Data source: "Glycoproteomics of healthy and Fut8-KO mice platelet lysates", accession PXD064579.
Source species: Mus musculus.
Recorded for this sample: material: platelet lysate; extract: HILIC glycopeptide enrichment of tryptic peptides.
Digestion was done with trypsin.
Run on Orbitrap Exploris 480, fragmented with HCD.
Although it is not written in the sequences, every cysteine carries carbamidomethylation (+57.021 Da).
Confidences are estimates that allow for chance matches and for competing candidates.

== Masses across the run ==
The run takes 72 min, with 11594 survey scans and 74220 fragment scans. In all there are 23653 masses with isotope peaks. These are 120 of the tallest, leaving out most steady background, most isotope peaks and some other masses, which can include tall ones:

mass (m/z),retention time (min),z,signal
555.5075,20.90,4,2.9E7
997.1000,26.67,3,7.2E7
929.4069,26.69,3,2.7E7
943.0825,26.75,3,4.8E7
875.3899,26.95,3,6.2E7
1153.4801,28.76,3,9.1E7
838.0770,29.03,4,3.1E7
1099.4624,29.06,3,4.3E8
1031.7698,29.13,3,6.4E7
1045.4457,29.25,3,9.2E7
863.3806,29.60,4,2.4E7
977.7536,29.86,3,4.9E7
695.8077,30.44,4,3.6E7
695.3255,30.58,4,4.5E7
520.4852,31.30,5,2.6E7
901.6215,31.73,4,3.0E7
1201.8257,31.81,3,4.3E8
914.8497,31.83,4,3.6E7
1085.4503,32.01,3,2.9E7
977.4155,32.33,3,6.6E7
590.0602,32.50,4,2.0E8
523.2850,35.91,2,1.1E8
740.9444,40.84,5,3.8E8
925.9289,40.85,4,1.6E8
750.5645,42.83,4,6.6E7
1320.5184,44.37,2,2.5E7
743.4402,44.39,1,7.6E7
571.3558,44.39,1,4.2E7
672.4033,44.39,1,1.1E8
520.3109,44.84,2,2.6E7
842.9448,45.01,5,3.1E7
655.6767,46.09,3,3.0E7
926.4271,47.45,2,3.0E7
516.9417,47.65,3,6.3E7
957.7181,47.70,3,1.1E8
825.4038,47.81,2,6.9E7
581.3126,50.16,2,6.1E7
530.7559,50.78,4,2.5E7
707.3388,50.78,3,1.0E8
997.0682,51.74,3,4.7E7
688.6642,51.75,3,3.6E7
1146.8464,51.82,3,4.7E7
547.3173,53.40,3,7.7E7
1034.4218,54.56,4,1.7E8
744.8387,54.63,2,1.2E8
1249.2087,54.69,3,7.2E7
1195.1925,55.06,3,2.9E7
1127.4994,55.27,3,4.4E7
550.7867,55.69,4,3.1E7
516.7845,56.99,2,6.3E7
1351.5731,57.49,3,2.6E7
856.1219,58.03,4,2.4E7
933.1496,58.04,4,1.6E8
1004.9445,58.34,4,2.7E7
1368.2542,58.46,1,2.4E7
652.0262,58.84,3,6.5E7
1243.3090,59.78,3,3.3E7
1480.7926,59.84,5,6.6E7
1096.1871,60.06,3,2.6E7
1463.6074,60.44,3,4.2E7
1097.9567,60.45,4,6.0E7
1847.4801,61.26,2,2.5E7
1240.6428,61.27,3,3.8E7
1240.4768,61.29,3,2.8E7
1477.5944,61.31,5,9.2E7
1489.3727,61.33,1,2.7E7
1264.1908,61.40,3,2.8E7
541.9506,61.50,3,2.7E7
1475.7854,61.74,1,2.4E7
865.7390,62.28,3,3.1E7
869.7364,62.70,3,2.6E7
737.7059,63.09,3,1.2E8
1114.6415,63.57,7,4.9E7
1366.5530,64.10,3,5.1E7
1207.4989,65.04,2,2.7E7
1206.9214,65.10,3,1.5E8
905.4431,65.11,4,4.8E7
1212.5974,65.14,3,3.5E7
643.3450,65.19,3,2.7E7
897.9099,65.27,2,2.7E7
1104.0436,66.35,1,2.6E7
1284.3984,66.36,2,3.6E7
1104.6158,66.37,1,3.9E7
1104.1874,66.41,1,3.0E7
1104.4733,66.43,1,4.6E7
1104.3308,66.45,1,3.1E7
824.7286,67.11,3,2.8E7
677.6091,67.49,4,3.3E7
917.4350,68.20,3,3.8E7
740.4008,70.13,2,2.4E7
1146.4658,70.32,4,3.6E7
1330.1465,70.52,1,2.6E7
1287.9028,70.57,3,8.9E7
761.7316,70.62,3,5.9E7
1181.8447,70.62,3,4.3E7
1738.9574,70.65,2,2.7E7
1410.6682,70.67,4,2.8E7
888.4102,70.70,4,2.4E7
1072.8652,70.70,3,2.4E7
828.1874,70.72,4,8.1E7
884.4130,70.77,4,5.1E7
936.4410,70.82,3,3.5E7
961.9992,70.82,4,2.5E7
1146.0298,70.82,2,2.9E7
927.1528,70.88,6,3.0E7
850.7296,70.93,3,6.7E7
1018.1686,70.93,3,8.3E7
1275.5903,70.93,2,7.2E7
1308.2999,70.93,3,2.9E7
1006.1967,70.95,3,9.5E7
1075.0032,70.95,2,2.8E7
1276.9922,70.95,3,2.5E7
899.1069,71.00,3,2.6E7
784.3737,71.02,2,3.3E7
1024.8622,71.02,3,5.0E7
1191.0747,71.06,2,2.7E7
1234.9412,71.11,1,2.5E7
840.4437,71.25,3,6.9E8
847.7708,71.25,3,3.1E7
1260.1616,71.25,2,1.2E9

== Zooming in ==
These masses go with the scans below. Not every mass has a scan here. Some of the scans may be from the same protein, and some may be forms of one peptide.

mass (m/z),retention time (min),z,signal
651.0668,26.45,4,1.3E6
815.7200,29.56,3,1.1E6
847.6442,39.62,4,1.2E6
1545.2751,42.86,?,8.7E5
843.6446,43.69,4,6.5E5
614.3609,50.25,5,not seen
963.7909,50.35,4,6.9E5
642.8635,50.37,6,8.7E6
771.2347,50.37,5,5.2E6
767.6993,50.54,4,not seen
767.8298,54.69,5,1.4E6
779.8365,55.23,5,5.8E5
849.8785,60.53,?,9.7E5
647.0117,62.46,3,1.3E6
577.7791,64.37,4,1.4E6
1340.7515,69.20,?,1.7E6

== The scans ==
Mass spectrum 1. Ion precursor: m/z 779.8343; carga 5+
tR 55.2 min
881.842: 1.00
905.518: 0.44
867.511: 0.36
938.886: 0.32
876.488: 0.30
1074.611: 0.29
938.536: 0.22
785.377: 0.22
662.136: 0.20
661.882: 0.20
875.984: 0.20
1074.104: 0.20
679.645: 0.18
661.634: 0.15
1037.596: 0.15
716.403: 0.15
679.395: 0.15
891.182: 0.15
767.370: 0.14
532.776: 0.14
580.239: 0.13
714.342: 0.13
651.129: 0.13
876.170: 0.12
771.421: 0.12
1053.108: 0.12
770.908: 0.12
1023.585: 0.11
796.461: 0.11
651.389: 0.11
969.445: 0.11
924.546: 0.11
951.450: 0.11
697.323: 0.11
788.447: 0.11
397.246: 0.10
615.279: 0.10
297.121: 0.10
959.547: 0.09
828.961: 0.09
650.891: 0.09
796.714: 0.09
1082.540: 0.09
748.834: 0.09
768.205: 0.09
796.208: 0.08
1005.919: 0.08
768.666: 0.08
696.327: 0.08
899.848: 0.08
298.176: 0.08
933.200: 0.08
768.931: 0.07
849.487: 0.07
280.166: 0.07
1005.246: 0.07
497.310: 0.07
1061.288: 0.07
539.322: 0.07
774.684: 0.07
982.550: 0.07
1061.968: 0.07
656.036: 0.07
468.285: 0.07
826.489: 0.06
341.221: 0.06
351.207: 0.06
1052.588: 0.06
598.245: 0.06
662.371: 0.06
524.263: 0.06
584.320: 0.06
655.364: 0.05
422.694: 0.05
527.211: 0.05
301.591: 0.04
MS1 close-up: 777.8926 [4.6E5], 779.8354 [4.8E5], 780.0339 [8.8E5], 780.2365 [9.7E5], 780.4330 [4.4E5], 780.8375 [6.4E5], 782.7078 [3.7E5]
ID: QGQETAVAPSLVAPALSKPK(carb)KPLGSSTAAPQRPIATQR [25%]; QGQETAVAPSLVAPALSKPKK(carb)PLGSSTAAPQRPIATQR [10%]; something else [65%]
Peak identities for the first candidate: [(881.842, "y25+++"), (905.518, "y26+++"), (876.488, "y17++ isotope"), (1074.611, "y20++ isotope"), (938.536, "y27+++"), (785.377, "b8"), (875.984, "y17++"), (1074.104, "y20++"), (1037.596, "y30+++"), (716.403, "y20+++"), (767.370, "b8-H2O"), (714.342, "b7"), (770.908, "y15++"), (969.445, "b10"), (951.450, "b10-H2O"), (697.323, "b7-NH3"), (397.246, "internal PSLV"), (615.279, "b6"), (297.121, "b3-NH3"), (1082.540, "b11"), (696.327, "b7-H2O"), (298.176, "internal PSL"), (849.487, "y24+++"), (280.166, "internal PSL-H2O"), (1005.246, "y29+++"), (497.310, "internal PALSK"), (1061.288, "y31+++"), (598.245, "b6-NH3"), (584.320, "y17+++"), (655.364, "y12++"), (527.211, "b5-NH3")]

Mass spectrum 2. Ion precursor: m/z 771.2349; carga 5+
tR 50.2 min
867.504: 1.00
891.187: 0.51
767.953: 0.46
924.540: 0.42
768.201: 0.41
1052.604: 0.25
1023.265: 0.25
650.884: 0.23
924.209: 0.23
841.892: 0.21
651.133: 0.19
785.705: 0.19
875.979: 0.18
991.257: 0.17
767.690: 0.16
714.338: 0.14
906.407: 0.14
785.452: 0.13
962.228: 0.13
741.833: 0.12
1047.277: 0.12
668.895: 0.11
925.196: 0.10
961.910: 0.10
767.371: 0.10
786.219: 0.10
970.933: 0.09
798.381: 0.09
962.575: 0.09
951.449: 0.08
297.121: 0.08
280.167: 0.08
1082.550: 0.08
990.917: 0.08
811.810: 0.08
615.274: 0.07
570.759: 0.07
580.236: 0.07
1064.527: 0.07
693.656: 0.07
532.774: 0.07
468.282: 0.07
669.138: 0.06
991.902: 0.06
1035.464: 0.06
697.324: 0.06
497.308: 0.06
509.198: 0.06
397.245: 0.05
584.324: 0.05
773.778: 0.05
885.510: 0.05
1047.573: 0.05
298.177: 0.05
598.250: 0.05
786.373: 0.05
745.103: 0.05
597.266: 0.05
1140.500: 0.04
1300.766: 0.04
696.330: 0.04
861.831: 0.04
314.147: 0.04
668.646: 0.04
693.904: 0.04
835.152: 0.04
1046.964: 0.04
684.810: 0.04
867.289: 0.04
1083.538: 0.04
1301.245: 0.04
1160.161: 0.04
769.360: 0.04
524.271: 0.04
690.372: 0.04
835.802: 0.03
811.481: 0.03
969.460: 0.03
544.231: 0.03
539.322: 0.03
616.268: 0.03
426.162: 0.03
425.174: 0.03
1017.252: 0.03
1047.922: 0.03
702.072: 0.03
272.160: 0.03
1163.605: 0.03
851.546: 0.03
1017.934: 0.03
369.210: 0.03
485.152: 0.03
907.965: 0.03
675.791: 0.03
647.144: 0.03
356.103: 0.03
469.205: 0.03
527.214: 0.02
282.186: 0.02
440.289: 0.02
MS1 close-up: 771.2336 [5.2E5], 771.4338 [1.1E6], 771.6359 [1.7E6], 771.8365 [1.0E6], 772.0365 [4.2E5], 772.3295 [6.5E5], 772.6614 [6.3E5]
ID: QGQETAVAPSLVAPALSKPKKPLGSSTAAPQRPIATQR [90%]
Peak identities: [(867.504, "y25+++"), (891.187, "y26+++"), (924.540, "y27+++ isotope"), (1052.604, "y20++"), (1023.265, "y30+++"), (924.209, "y27+++"), (875.979, "y17++"), (991.257, "y29+++ isotope"), (714.338, "b7"), (961.910, "y28+++"), (767.371, "b8-H2O"), (951.449, "b10-H2O"), (297.121, "b3-NH3"), (280.167, "internal PSL-H2O"), (1082.550, "b11"), (990.917, "y29+++"), (811.810, "y23+++ isotope"), (615.274, "b6"), (1064.527, "b11-H2O"), (468.282, "internal PSLVA"), (697.324, "b7-NH3"), (497.308, "internal PALSK"), (397.245, "internal PSLV"), (584.324, "y17+++"), (773.778, "y22+++"), (298.177, "internal PSL"), (598.250, "b6-NH3"), (597.266, "b6-H2O"), (1300.766, "y25++"), (696.330, "b7-H2O"), (314.147, "b3"), (835.152, "y24+++"), (1160.161, "y22++"), (690.372, "y13-NH3++"), (811.481, "y23+++"), (969.460, "b10"), (544.231, "b5"), (426.162, "b4-NH3"), (425.174, "b4-H2O"), (702.072, "y20+++"), (272.160, "internal TAV"), (1163.605, "b12-H2O"), (527.214, "b5-NH3")]

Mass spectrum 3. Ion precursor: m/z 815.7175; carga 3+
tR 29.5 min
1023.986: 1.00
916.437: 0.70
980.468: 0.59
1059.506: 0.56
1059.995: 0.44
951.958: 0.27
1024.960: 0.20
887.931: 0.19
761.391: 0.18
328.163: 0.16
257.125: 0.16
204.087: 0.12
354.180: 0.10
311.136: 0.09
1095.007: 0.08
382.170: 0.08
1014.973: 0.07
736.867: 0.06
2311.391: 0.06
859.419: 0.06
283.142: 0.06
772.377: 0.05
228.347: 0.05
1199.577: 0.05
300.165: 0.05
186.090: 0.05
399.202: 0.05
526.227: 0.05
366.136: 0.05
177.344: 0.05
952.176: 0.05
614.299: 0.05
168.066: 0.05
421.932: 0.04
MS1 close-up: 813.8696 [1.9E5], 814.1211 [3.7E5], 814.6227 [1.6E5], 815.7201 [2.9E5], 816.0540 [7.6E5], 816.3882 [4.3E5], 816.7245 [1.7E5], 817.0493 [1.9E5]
ID: AANAASGAGGSSAAAGSRPGDGGSLGSGAR [90%]
Peak identities: [(1023.986, "y25++"), (916.437, "y22++"), (980.468, "y24++"), (1059.506, "y26++"), (951.958, "y23++"), (887.931, "y21++"), (761.391, "y9"), (328.163, "b4"), (257.125, "b3"), (311.136, "b4-NH3"), (1095.007, "y27++"), (382.170, "b5-NH3"), (1014.973, "y25-H2O++"), (736.867, "y17++"), (859.419, "y20++"), (772.377, "y18++"), (300.165, "a4"), (186.090, "internal AN"), (399.202, "b5"), (526.227, "b7-NH3"), (614.299, "b8")]

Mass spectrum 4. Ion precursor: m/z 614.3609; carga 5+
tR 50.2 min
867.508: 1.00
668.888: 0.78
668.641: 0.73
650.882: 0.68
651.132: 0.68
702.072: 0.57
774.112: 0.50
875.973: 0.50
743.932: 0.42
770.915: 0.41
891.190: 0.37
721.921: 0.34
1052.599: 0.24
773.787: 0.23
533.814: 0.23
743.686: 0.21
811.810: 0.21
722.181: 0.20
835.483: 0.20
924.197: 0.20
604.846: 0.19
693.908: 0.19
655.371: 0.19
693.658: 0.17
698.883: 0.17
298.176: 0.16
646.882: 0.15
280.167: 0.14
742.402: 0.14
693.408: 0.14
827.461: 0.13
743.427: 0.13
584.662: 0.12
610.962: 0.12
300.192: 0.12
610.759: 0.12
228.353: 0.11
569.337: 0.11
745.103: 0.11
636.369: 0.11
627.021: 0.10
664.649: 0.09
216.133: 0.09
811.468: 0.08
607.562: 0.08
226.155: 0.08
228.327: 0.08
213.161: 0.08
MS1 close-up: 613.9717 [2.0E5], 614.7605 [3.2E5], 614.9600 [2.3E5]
Relative to scan 2, this peptide measures about 784.37 Da lighter. Shared peaks include scan 2's y17++, y20++, y20+++, y22+++, y23+++, y25+++, y26+++ and y27+++. Moved by the same mass: that scan's b11 to 298.176 (b3 here).
ID: PSLVAPALSKPKKPLGSSTAAPQRPIATQR [99%]
Peak identities: [(867.508, "y25+++"), (702.072, "y20+++"), (875.973, "y17++"), (770.915, "y15++"), (891.190, "y26+++"), (1052.599, "y20++"), (773.787, "y22+++"), (533.814, "y9++"), (811.810, "y23+++ isotope"), (924.197, "y27+++"), (604.846, "y11++"), (655.371, "y12++"), (698.883, "y13++"), (298.176, "b3"), (280.167, "b3-H2O"), (742.402, "y14++"), (827.461, "y16++"), (610.962, "prec-NH3^5"), (300.192, "internal SLV"), (610.759, "prec-H2O^5"), (569.337, "y10++"), (636.369, "b7"), (627.021, "y18+++"), (216.133, "internal SK"), (811.468, "y23+++"), (226.155, "internal KP"), (213.161, "internal LV")]

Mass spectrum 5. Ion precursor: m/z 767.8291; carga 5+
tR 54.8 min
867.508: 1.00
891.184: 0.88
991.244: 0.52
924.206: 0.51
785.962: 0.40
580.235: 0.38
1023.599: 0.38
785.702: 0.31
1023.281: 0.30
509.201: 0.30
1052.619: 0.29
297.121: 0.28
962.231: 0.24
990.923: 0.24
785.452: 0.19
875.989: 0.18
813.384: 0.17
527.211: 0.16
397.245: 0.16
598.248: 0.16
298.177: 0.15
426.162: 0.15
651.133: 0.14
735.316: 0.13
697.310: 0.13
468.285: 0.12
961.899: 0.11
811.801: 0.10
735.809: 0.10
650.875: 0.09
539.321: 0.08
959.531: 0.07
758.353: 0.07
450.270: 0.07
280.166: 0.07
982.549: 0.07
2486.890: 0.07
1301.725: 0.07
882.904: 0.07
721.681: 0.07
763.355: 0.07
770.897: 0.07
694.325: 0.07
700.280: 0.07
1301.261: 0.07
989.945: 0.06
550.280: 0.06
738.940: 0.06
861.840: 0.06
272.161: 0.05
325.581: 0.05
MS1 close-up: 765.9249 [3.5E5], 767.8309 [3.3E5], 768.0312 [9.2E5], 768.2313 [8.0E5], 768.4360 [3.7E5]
Compared with scan 2, this peptide measures about 17.03 Da lighter. The peaks in common include that scan's y17++, y20++, y25+++, y26+++, y27+++, y28+++, y29+++ and y30+++. Moved by the same mass: scan 2's b3 to 297.121, b5 to 527.211, b6 to 598.248, b7 to 697.310.
ID: (pyro)-QGQETAVAPSLVAPALSKPKKPLGSSTAAPQRPIATQR [90%]
Peak identities: [(867.508, "y25+++"), (891.184, "y26+++"), (924.206, "y27+++"), (580.235, "b6-H2O"), (1023.281, "y30+++"), (509.201, "b5-H2O"), (1052.619, "y20++"), (297.121, "b3"), (962.231, "y28+++ isotope"), (990.923, "y29+++"), (875.989, "y17++"), (527.211, "b5"), (397.245, "internal PSLV"), (598.248, "b6"), (298.177, "internal PSL"), (426.162, "b4"), (697.310, "b7"), (468.285, "internal PSLVA"), (961.899, "y28+++"), (959.531, "prec++++"), (280.166, "internal PSL-H2O"), (272.161, "internal TAV")]

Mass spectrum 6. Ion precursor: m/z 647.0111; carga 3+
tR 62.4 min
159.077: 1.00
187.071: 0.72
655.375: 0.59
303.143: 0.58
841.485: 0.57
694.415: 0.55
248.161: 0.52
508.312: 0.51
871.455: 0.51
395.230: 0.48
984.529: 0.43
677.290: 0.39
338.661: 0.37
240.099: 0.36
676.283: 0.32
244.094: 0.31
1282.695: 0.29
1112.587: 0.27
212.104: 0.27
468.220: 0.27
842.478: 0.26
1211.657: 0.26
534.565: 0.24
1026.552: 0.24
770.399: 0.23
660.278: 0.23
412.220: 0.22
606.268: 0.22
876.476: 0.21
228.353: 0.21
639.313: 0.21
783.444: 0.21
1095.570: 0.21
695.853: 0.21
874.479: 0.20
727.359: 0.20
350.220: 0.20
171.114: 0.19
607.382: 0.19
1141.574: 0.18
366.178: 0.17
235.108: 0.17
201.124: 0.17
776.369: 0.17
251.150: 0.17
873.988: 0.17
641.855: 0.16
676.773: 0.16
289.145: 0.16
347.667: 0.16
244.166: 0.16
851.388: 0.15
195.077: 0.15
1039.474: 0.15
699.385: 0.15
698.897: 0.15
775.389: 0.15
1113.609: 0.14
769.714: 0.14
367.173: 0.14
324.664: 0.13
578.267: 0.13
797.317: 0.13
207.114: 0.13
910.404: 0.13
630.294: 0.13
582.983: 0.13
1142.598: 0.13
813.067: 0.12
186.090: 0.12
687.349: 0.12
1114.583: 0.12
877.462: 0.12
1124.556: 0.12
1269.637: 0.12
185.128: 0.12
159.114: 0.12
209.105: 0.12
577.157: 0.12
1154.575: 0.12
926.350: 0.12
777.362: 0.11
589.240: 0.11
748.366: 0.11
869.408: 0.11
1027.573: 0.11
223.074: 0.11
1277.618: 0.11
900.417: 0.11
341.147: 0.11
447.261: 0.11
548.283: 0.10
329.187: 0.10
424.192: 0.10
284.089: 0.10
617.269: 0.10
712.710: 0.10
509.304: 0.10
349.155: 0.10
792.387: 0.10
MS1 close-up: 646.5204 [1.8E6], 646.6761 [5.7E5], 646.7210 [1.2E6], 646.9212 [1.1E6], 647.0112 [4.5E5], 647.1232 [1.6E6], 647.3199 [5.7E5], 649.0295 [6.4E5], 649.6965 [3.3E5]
ID: DAGEGLLAVQITDPEGKPK picked at isotope +1 [90%]
Peak identities: [(159.077, "a2"), (187.071, "b2"), (655.375, "y6"), (871.455, "y8"), (984.529, "y9"), (244.094, "b3"), (1282.695, "y12"), (1112.587, "y10"), (1211.657, "y11"), (770.399, "y7"), (412.220, "internal PEGK"), (876.476, "y17++"), (783.444, "y15++"), (1095.570, "y10-NH3"), (727.359, "b8"), (641.855, "y12++"), (244.166, "y2"), (548.283, "y10-NH3++")]
Likely co-fragmented peptide: QQTQHAVEGDCDIHVLKQDGQFSVLFTK (5+, m/z 646.52): y2 248.161, y3 395.230, y4 508.312, y5 607.382, y6 694.415, y9 1026.552, y11 1269.637

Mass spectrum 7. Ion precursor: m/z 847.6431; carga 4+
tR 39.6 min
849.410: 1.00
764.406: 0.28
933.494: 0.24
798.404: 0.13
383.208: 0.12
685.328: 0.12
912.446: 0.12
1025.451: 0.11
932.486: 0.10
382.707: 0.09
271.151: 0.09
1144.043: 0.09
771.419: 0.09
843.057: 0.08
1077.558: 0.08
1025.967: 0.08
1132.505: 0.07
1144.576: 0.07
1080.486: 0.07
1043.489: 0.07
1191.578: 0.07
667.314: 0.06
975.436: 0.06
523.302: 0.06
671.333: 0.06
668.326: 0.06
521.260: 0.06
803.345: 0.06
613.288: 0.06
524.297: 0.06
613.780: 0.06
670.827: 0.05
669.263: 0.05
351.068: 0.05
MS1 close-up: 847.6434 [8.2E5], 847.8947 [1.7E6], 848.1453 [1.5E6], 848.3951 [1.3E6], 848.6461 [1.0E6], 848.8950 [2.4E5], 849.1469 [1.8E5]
ID: NRPETSLNQSNVTTEDM(ox)YTNGSPAPGSPAHAK [90%]
Peak identities: [(764.406, "y8"), (798.404, "b7"), (685.328, "b6"), (912.446, "b8"), (932.486, "y10"), (382.707, "y8++"), (271.151, "b2"), (667.314, "b6-H2O"), (523.302, "y5"), (671.333, "b12++ isotope"), (670.827, "b12++")]

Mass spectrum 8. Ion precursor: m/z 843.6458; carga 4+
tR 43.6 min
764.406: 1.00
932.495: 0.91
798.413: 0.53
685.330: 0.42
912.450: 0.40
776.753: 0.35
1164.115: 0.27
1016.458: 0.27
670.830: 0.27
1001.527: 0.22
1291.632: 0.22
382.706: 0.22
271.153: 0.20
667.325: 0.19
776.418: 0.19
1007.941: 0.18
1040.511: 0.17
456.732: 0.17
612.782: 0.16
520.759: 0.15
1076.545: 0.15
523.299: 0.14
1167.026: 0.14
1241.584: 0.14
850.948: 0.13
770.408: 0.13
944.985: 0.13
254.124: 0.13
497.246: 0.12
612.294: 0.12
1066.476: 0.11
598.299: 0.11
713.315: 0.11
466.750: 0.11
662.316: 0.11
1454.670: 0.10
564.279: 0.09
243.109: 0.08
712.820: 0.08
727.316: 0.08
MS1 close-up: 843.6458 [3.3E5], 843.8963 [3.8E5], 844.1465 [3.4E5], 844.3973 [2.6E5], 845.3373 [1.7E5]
Relative to scan 7, this peptide measures about 15.99 Da lighter. Shared peaks include scan 7's b6, b7, b8, b12++, y5, y8, y8++ and y10.
ID: NRPETSLNQSNVTTEDMYTNGSPAPGSPAHAK [90%]
Peak identities: [(764.406, "y8"), (932.495, "y10"), (798.413, "b7"), (685.330, "b6"), (912.450, "b8"), (1016.458, "y20++"), (670.830, "b12++"), (1001.527, "y11-H2O"), (1291.632, "y14"), (382.706, "y8++"), (271.153, "b2"), (667.325, "b6-H2O"), (1007.941, "y20-NH3++"), (1040.511, "b9"), (456.732, "b8++"), (612.782, "b11-NH3++"), (520.759, "b9++"), (1076.545, "y12"), (523.299, "y5"), (1241.584, "b11"), (254.124, "b2-NH3"), (497.246, "b4"), (612.294, "b11-H2O++"), (598.299, "b5"), (466.750, "y10++"), (662.316, "b12-NH3++"), (564.279, "b10++"), (243.109, "internal NQ")]

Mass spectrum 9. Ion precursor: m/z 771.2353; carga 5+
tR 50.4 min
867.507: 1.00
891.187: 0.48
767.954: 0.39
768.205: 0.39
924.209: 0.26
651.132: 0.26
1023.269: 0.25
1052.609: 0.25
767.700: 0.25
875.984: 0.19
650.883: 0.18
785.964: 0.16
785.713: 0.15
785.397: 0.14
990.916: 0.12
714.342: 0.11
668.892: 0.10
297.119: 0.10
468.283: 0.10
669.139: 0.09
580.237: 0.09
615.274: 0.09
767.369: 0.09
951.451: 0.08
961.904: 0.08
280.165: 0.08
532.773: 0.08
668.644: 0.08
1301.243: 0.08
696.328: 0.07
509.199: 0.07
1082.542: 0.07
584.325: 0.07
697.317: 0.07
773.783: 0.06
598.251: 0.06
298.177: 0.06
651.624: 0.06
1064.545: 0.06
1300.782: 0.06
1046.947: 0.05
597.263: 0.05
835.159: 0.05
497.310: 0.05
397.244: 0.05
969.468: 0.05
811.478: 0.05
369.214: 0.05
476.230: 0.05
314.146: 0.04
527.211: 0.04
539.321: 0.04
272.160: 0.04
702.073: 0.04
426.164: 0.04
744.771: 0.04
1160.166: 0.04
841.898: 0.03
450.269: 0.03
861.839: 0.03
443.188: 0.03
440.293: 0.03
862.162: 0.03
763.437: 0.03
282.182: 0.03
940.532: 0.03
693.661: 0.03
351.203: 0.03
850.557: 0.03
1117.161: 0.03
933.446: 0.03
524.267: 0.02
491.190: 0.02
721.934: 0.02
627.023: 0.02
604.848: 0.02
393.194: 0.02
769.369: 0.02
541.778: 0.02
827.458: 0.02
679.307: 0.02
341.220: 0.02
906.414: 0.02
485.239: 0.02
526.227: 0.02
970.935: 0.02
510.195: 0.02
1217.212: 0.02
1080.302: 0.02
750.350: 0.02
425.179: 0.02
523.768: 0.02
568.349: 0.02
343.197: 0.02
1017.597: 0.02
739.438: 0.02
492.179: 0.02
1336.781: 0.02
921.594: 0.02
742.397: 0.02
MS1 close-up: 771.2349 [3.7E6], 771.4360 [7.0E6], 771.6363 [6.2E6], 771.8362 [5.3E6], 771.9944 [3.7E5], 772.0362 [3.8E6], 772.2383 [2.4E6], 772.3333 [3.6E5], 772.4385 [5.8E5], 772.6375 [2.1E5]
The same precursor as scan 2 and at about the same time. The peaks in common include that scan's y23+++, y24+++, y25+++, y26+++, y27+++, y28+++, y29+++ and y30+++.
ID: QGQETAVAPSLVAPALSKPKKPLGSSTAAPQRPIATQR [99%]
Peak identities: [(867.507, "y25+++"), (891.187, "y26+++"), (924.209, "y27+++"), (1023.269, "y30+++"), (1052.609, "y20++"), (875.984, "y17++"), (990.916, "y29+++"), (714.342, "b7"), (297.119, "b3-NH3"), (468.283, "internal PSLVA"), (615.274, "b6"), (767.369, "b8-H2O"), (951.451, "b10-H2O"), (961.904, "y28+++"), (280.165, "internal PSL-H2O"), (696.328, "b7-H2O"), (1082.542, "b11"), (584.325, "y17+++"), (697.317, "b7-NH3"), (773.783, "y22+++"), (598.251, "b6-NH3"), (298.177, "internal PSL"), (1064.545, "b11-H2O"), (1046.947, "y31+++"), (597.263, "b6-H2O"), (835.159, "y24+++"), (497.310, "internal PALSK"), (397.244, "internal PSLV"), (969.468, "b10"), (811.478, "y23+++"), (369.214, "internal APSL"), (314.146, "b3"), (527.211, "b5-NH3"), (272.160, "internal TAV"), (702.073, "y20+++"), (426.164, "b4-NH3"), (744.771, "y21+++"), (1160.166, "y22++"), (443.188, "b4"), (282.182, "internal PAL"), (627.023, "y18+++"), (604.848, "y11++"), (827.458, "y16++"), (526.227, "b5-H2O"), (425.179, "b4-H2O"), (343.197, "internal TAVA")]

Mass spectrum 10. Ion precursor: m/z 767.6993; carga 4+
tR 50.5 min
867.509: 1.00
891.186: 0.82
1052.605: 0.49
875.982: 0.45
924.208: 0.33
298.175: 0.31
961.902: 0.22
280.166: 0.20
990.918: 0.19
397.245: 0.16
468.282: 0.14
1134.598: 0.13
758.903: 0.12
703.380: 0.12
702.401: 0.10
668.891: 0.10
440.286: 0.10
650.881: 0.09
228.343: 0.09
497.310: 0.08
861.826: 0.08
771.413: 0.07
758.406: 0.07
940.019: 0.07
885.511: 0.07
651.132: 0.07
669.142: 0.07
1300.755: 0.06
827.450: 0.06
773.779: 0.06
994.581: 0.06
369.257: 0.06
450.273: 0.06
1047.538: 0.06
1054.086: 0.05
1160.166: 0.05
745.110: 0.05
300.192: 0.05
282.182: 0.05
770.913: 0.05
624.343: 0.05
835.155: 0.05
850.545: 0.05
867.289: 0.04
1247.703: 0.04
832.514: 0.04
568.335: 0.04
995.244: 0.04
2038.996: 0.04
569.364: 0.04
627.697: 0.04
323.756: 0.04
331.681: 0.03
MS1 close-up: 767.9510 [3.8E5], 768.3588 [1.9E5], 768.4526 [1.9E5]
Same neutral mass as scan 4, at another charge and at about the same time. Recurring here: scan 4's y15++, y16++, y17++, y20++, y22+++, y25+++, y26+++ and y27+++.
ID: PSLVAPALSKPKKPLGSSTAAPQRPIATQR [90%]
Peak identities: [(867.509, "y25+++"), (891.186, "y26+++"), (1052.605, "y20++"), (875.982, "y17++"), (924.208, "y27+++"), (298.175, "b3"), (961.902, "y28+++"), (280.166, "b3-H2O"), (990.918, "y29+++"), (397.245, "b4"), (468.282, "b5"), (440.286, "a5"), (497.310, "internal PALSK"), (771.413, "y15++ isotope"), (1300.755, "y25++"), (827.450, "y16++"), (773.779, "y22+++"), (450.273, "b5-H2O"), (1160.166, "y22++"), (300.192, "internal SLV"), (282.182, "internal PAL"), (770.913, "y15++"), (835.155, "y24+++")]

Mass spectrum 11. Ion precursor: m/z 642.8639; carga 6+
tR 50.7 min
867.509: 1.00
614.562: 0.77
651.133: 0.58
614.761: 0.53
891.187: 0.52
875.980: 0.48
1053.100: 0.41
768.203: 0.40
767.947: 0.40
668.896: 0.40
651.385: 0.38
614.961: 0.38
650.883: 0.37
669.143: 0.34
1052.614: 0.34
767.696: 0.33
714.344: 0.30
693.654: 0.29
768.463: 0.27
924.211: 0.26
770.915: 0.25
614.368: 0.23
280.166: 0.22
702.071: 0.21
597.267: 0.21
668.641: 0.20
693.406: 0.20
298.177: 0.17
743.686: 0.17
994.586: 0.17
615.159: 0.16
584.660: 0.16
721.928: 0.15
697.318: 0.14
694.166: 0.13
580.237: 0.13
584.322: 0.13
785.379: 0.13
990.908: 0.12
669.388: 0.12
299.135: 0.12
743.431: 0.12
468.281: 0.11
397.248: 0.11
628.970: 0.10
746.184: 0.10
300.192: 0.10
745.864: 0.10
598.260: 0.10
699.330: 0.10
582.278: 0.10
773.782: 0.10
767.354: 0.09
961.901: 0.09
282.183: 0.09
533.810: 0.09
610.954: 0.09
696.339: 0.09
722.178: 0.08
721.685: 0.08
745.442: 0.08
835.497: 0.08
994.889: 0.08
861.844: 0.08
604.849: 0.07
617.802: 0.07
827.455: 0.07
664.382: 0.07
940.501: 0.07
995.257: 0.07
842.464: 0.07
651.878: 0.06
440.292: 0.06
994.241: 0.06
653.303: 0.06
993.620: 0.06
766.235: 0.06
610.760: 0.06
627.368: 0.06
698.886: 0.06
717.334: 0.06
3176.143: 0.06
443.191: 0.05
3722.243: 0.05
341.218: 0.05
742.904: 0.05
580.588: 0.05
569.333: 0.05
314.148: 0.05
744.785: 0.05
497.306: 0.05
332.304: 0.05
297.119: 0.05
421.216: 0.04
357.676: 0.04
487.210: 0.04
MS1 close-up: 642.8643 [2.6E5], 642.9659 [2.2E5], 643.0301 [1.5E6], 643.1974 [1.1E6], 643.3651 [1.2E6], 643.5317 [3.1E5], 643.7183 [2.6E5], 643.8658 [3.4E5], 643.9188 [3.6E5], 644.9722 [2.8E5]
The same neutral mass as scan 9, at another charge and at about the same time. Shared peaks include that scan's y20++, y20+++, y22+++, y25+++, y26+++, y27+++, y28+++ and y29+++.
ID: QGQETAVAPSLVAPALSKPKKPLGSSTAAPQRPIATQR [90%]
Peak identities: [(867.509, "y25+++"), (891.187, "y26+++"), (875.980, "y17++"), (1052.614, "y20++"), (714.344, "b7"), (924.211, "y27+++"), (770.915, "y15++"), (280.166, "internal PSL-H2O"), (702.071, "y20+++"), (597.267, "b6-H2O"), (298.177, "internal PSL"), (584.660, "y17+++ isotope"), (697.318, "b7-NH3"), (584.322, "y17+++"), (785.379, "b8"), (990.908, "y29+++"), (468.281, "internal PSLVA"), (397.248, "internal PSLV"), (300.192, "internal SLV"), (773.782, "y22+++"), (961.901, "y28+++"), (282.183, "internal PAL"), (533.810, "y9++"), (696.339, "b7-H2O"), (604.849, "y11++"), (827.455, "y16++"), (698.886, "y13++"), (443.191, "b4"), (569.333, "y10++"), (314.148, "b3"), (497.306, "internal PALSK"), (297.119, "b3-NH3")]

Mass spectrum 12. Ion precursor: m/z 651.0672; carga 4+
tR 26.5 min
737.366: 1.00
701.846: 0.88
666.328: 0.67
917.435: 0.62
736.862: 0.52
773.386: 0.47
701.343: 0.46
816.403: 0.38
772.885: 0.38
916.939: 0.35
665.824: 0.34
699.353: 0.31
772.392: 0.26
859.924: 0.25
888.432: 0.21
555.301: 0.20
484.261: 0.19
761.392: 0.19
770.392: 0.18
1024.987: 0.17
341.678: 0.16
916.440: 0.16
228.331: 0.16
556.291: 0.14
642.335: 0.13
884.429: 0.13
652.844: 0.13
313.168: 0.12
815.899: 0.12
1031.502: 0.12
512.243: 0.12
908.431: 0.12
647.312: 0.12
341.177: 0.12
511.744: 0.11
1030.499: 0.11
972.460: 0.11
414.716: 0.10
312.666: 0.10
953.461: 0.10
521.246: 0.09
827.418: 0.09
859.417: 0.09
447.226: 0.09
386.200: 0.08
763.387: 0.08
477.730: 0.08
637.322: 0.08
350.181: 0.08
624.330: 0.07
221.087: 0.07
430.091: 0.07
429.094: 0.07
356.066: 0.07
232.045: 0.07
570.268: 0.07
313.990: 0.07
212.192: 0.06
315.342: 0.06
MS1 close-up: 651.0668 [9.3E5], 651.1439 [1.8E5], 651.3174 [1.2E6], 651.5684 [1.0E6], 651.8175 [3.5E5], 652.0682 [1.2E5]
Relative to scan 3, the neutral mass is about 156.11 Da heavier. Recurring here: scan 3's y9, y17++, y18++, y20++ and y22++. Moved by the same mass: that scan's b4 to 484.261 (b5 here), b5 to 555.301 (b6 here), b8 to 770.392 (b9 here).
ID: RAANAASGAGGSSAAAGSRPGDGGSLGSGAR [99%]
Peak identities: [(917.435, "y22++ 2nd isotope"), (736.862, "y17++"), (701.343, "y16++"), (916.939, "y22++ isotope"), (665.824, "y15++"), (699.353, "b8"), (772.392, "y18++"), (555.301, "b6"), (484.261, "b5"), (761.392, "y9"), (770.392, "b9"), (916.440, "y22++"), (642.335, "b7"), (884.429, "b11"), (815.899, "y19++"), (1031.502, "y12 isotope"), (341.177, "b8-H2O++"), (1030.499, "y12"), (312.666, "b7-H2O++"), (953.461, "b12-H2O"), (521.246, "b13-NH3++"), (827.418, "b10"), (859.417, "y20++"), (447.226, "y5"), (763.387, "y18-H2O++"), (477.730, "b12-NH3++"), (637.322, "y14++"), (350.181, "b8++"), (624.330, "b7-H2O")]

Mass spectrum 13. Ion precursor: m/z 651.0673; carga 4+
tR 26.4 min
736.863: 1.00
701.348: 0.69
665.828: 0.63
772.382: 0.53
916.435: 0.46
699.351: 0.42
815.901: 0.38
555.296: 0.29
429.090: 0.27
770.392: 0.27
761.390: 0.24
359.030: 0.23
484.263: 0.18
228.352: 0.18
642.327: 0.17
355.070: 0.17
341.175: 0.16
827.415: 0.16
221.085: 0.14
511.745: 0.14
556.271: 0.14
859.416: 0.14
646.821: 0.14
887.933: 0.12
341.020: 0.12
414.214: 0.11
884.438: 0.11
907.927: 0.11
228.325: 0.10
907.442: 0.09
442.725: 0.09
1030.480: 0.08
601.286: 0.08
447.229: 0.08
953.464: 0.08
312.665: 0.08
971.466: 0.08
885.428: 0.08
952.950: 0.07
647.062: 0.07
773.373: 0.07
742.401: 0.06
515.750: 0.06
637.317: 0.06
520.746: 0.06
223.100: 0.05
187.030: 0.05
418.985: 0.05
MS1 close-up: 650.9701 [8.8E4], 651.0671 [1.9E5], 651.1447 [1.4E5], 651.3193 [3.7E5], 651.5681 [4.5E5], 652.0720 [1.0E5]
Same precursor as scan 12 and at about the same time. Shared peaks include that scan's y14++, y15++, y16++, y17++, y18++, y19++, y20++ and y22++.
ID: RAANAASGAGGSSAAAGSRPGDGGSLGSGAR [99%]
Peak identities: [(736.863, "y17++"), (701.348, "y16++"), (665.828, "y15++"), (772.382, "y18++"), (916.435, "y22++"), (699.351, "b8"), (815.901, "y19++"), (555.296, "b6"), (770.392, "b9"), (761.390, "y9"), (484.263, "b5"), (642.327, "b7"), (341.175, "b8-H2O++"), (827.415, "b10"), (556.271, "b14-H2O++"), (859.416, "y20++"), (646.821, "prec-NH3++++"), (887.933, "y21++"), (414.214, "b10++"), (884.438, "b11"), (907.927, "y22-NH3++"), (907.442, "y22-H2O++"), (442.725, "b11++"), (1030.480, "y12"), (447.229, "y5"), (953.464, "b12-H2O"), (312.665, "b7-H2O++"), (971.466, "b12"), (742.401, "a9"), (515.750, "y12++"), (637.317, "y14++"), (520.746, "b13-H2O++")]

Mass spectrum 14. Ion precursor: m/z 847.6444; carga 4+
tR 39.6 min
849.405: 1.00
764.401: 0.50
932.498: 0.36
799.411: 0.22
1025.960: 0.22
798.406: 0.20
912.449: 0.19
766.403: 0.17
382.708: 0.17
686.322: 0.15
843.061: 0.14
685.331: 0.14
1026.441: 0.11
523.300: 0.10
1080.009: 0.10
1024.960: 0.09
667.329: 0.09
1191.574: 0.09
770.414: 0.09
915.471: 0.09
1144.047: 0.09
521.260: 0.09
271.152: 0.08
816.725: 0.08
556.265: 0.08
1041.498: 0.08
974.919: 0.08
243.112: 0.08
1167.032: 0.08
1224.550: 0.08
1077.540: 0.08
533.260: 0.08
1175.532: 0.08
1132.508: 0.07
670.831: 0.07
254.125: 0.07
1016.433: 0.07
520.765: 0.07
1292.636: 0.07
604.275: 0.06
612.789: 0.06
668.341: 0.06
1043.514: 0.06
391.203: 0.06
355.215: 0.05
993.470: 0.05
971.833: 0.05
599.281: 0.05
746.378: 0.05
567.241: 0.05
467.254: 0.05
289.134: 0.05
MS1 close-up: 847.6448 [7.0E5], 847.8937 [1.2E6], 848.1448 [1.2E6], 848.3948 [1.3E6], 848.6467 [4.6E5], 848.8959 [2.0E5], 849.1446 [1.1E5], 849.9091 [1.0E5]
The same precursor as scan 7 and at about the same time. Shared peaks include scan 7's b6, b7, b8, b12++, y5, y8, y8++ and y10.
ID: NRPETSLNQSNVTTEDM(ox)YTNGSPAPGSPAHAK [90%]
Peak identities: [(764.401, "y8"), (932.498, "y10"), (798.406, "b7"), (912.449, "b8"), (382.708, "y8++"), (685.331, "b6"), (523.300, "y5"), (667.329, "b6-H2O"), (770.414, "a7"), (915.471, "y10-NH3"), (271.152, "b2"), (1224.550, "b11-NH3"), (670.831, "b12++"), (254.125, "b2-NH3"), (520.765, "b9++"), (612.789, "b11-NH3++"), (391.203, "b7-NH3++"), (355.215, "y3")]

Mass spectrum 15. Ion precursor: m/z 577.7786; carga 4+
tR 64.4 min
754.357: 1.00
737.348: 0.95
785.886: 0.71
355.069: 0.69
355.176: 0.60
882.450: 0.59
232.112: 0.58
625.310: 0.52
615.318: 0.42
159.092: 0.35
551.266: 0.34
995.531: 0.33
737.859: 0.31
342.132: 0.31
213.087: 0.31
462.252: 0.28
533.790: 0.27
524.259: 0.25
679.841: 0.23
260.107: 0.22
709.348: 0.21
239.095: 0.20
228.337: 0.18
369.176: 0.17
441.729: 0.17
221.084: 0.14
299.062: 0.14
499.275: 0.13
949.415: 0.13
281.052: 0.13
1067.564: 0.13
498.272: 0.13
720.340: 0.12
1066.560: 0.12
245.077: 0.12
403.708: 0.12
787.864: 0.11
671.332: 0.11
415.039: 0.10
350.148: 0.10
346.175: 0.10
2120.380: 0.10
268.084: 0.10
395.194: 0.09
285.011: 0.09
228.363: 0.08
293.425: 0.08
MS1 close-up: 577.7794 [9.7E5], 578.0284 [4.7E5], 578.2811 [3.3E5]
ID: CVKYWPDEYALKEYGVMR picked at isotope +1 [99%]
Peak identities: [(754.357, "y6"), (737.348, "b5"), (785.886, "y13++"), (882.450, "y7"), (232.112, "a2"), (625.310, "y5"), (615.318, "y10++"), (159.092, "imm. W"), (551.266, "b4"), (995.531, "y8"), (342.132, "internal PDE"), (213.087, "internal PD"), (462.252, "y4"), (533.790, "y9++"), (524.259, "y13+++"), (679.841, "y11++"), (260.107, "b2"), (709.348, "a5"), (369.176, "b5++"), (441.729, "y7++"), (949.415, "b7"), (1067.564, "y9 isotope"), (498.272, "y8++"), (1066.560, "y9"), (245.077, "internal DE"), (671.332, "y11-NH3++"), (350.148, "internal YW")]

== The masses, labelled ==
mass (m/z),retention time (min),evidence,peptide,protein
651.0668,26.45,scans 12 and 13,RAANAASGAGGSSAAAGSRPGDGGSLGSGAR,Cdv3
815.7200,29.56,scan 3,AANAASGAGGSSAAAGSRPGDGGSLGSGAR,Cdv3
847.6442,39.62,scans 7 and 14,NRPETSLNQSNVTTEDM(ox)YTNGSPAPGSPAHAK,Mpp1
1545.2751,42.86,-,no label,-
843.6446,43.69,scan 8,NRPETSLNQSNVTTEDMYTNGSPAPGSPAHAK,Mpp1
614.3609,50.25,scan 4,PSLVAPALSKPKKPLGSSTAAPQRPIATQR,Mapre1
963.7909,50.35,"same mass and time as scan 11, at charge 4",QGQETAVAPSLVAPALSKPKKPLGSSTAAPQRPIATQR,Mapre1
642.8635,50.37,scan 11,QGQETAVAPSLVAPALSKPKKPLGSSTAAPQRPIATQR,Mapre1
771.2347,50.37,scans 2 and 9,QGQETAVAPSLVAPALSKPKKPLGSSTAAPQRPIATQR,Mapre1
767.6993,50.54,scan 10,PSLVAPALSKPKKPLGSSTAAPQRPIATQR,Mapre1
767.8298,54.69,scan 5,(pyro)-QGQETAVAPSLVAPALSKPKKPLGSSTAAPQRPIATQR,Mapre1
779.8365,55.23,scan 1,QGQETAVAPSLVAPALSKPK(carb)KPLGSSTAAPQRPIATQR (only a guess),"Mapre1, if the peptide is right"
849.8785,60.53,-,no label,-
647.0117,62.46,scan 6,DAGEGLLAVQITDPEGKPK picked at isotope +1,Flna
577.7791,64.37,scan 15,CVKYWPDEYALKEYGVMR picked at isotope +1,Ptpn11
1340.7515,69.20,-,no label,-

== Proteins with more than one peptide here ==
- Scans 2, 4, 5, 9, 10 and 11: 2 peptides of Microtubule-associated protein RP/EB family member 1 (Mapre1, Q61166). These scans cover residues 131-168 of its 268 residues. Scan 1 may belong here too.
- Scans 3, 12 and 13: 2 peptides of Protein CDV3 (Cdv3, Q4VAA2). These scans cover residues 27-57 of its 281 residues.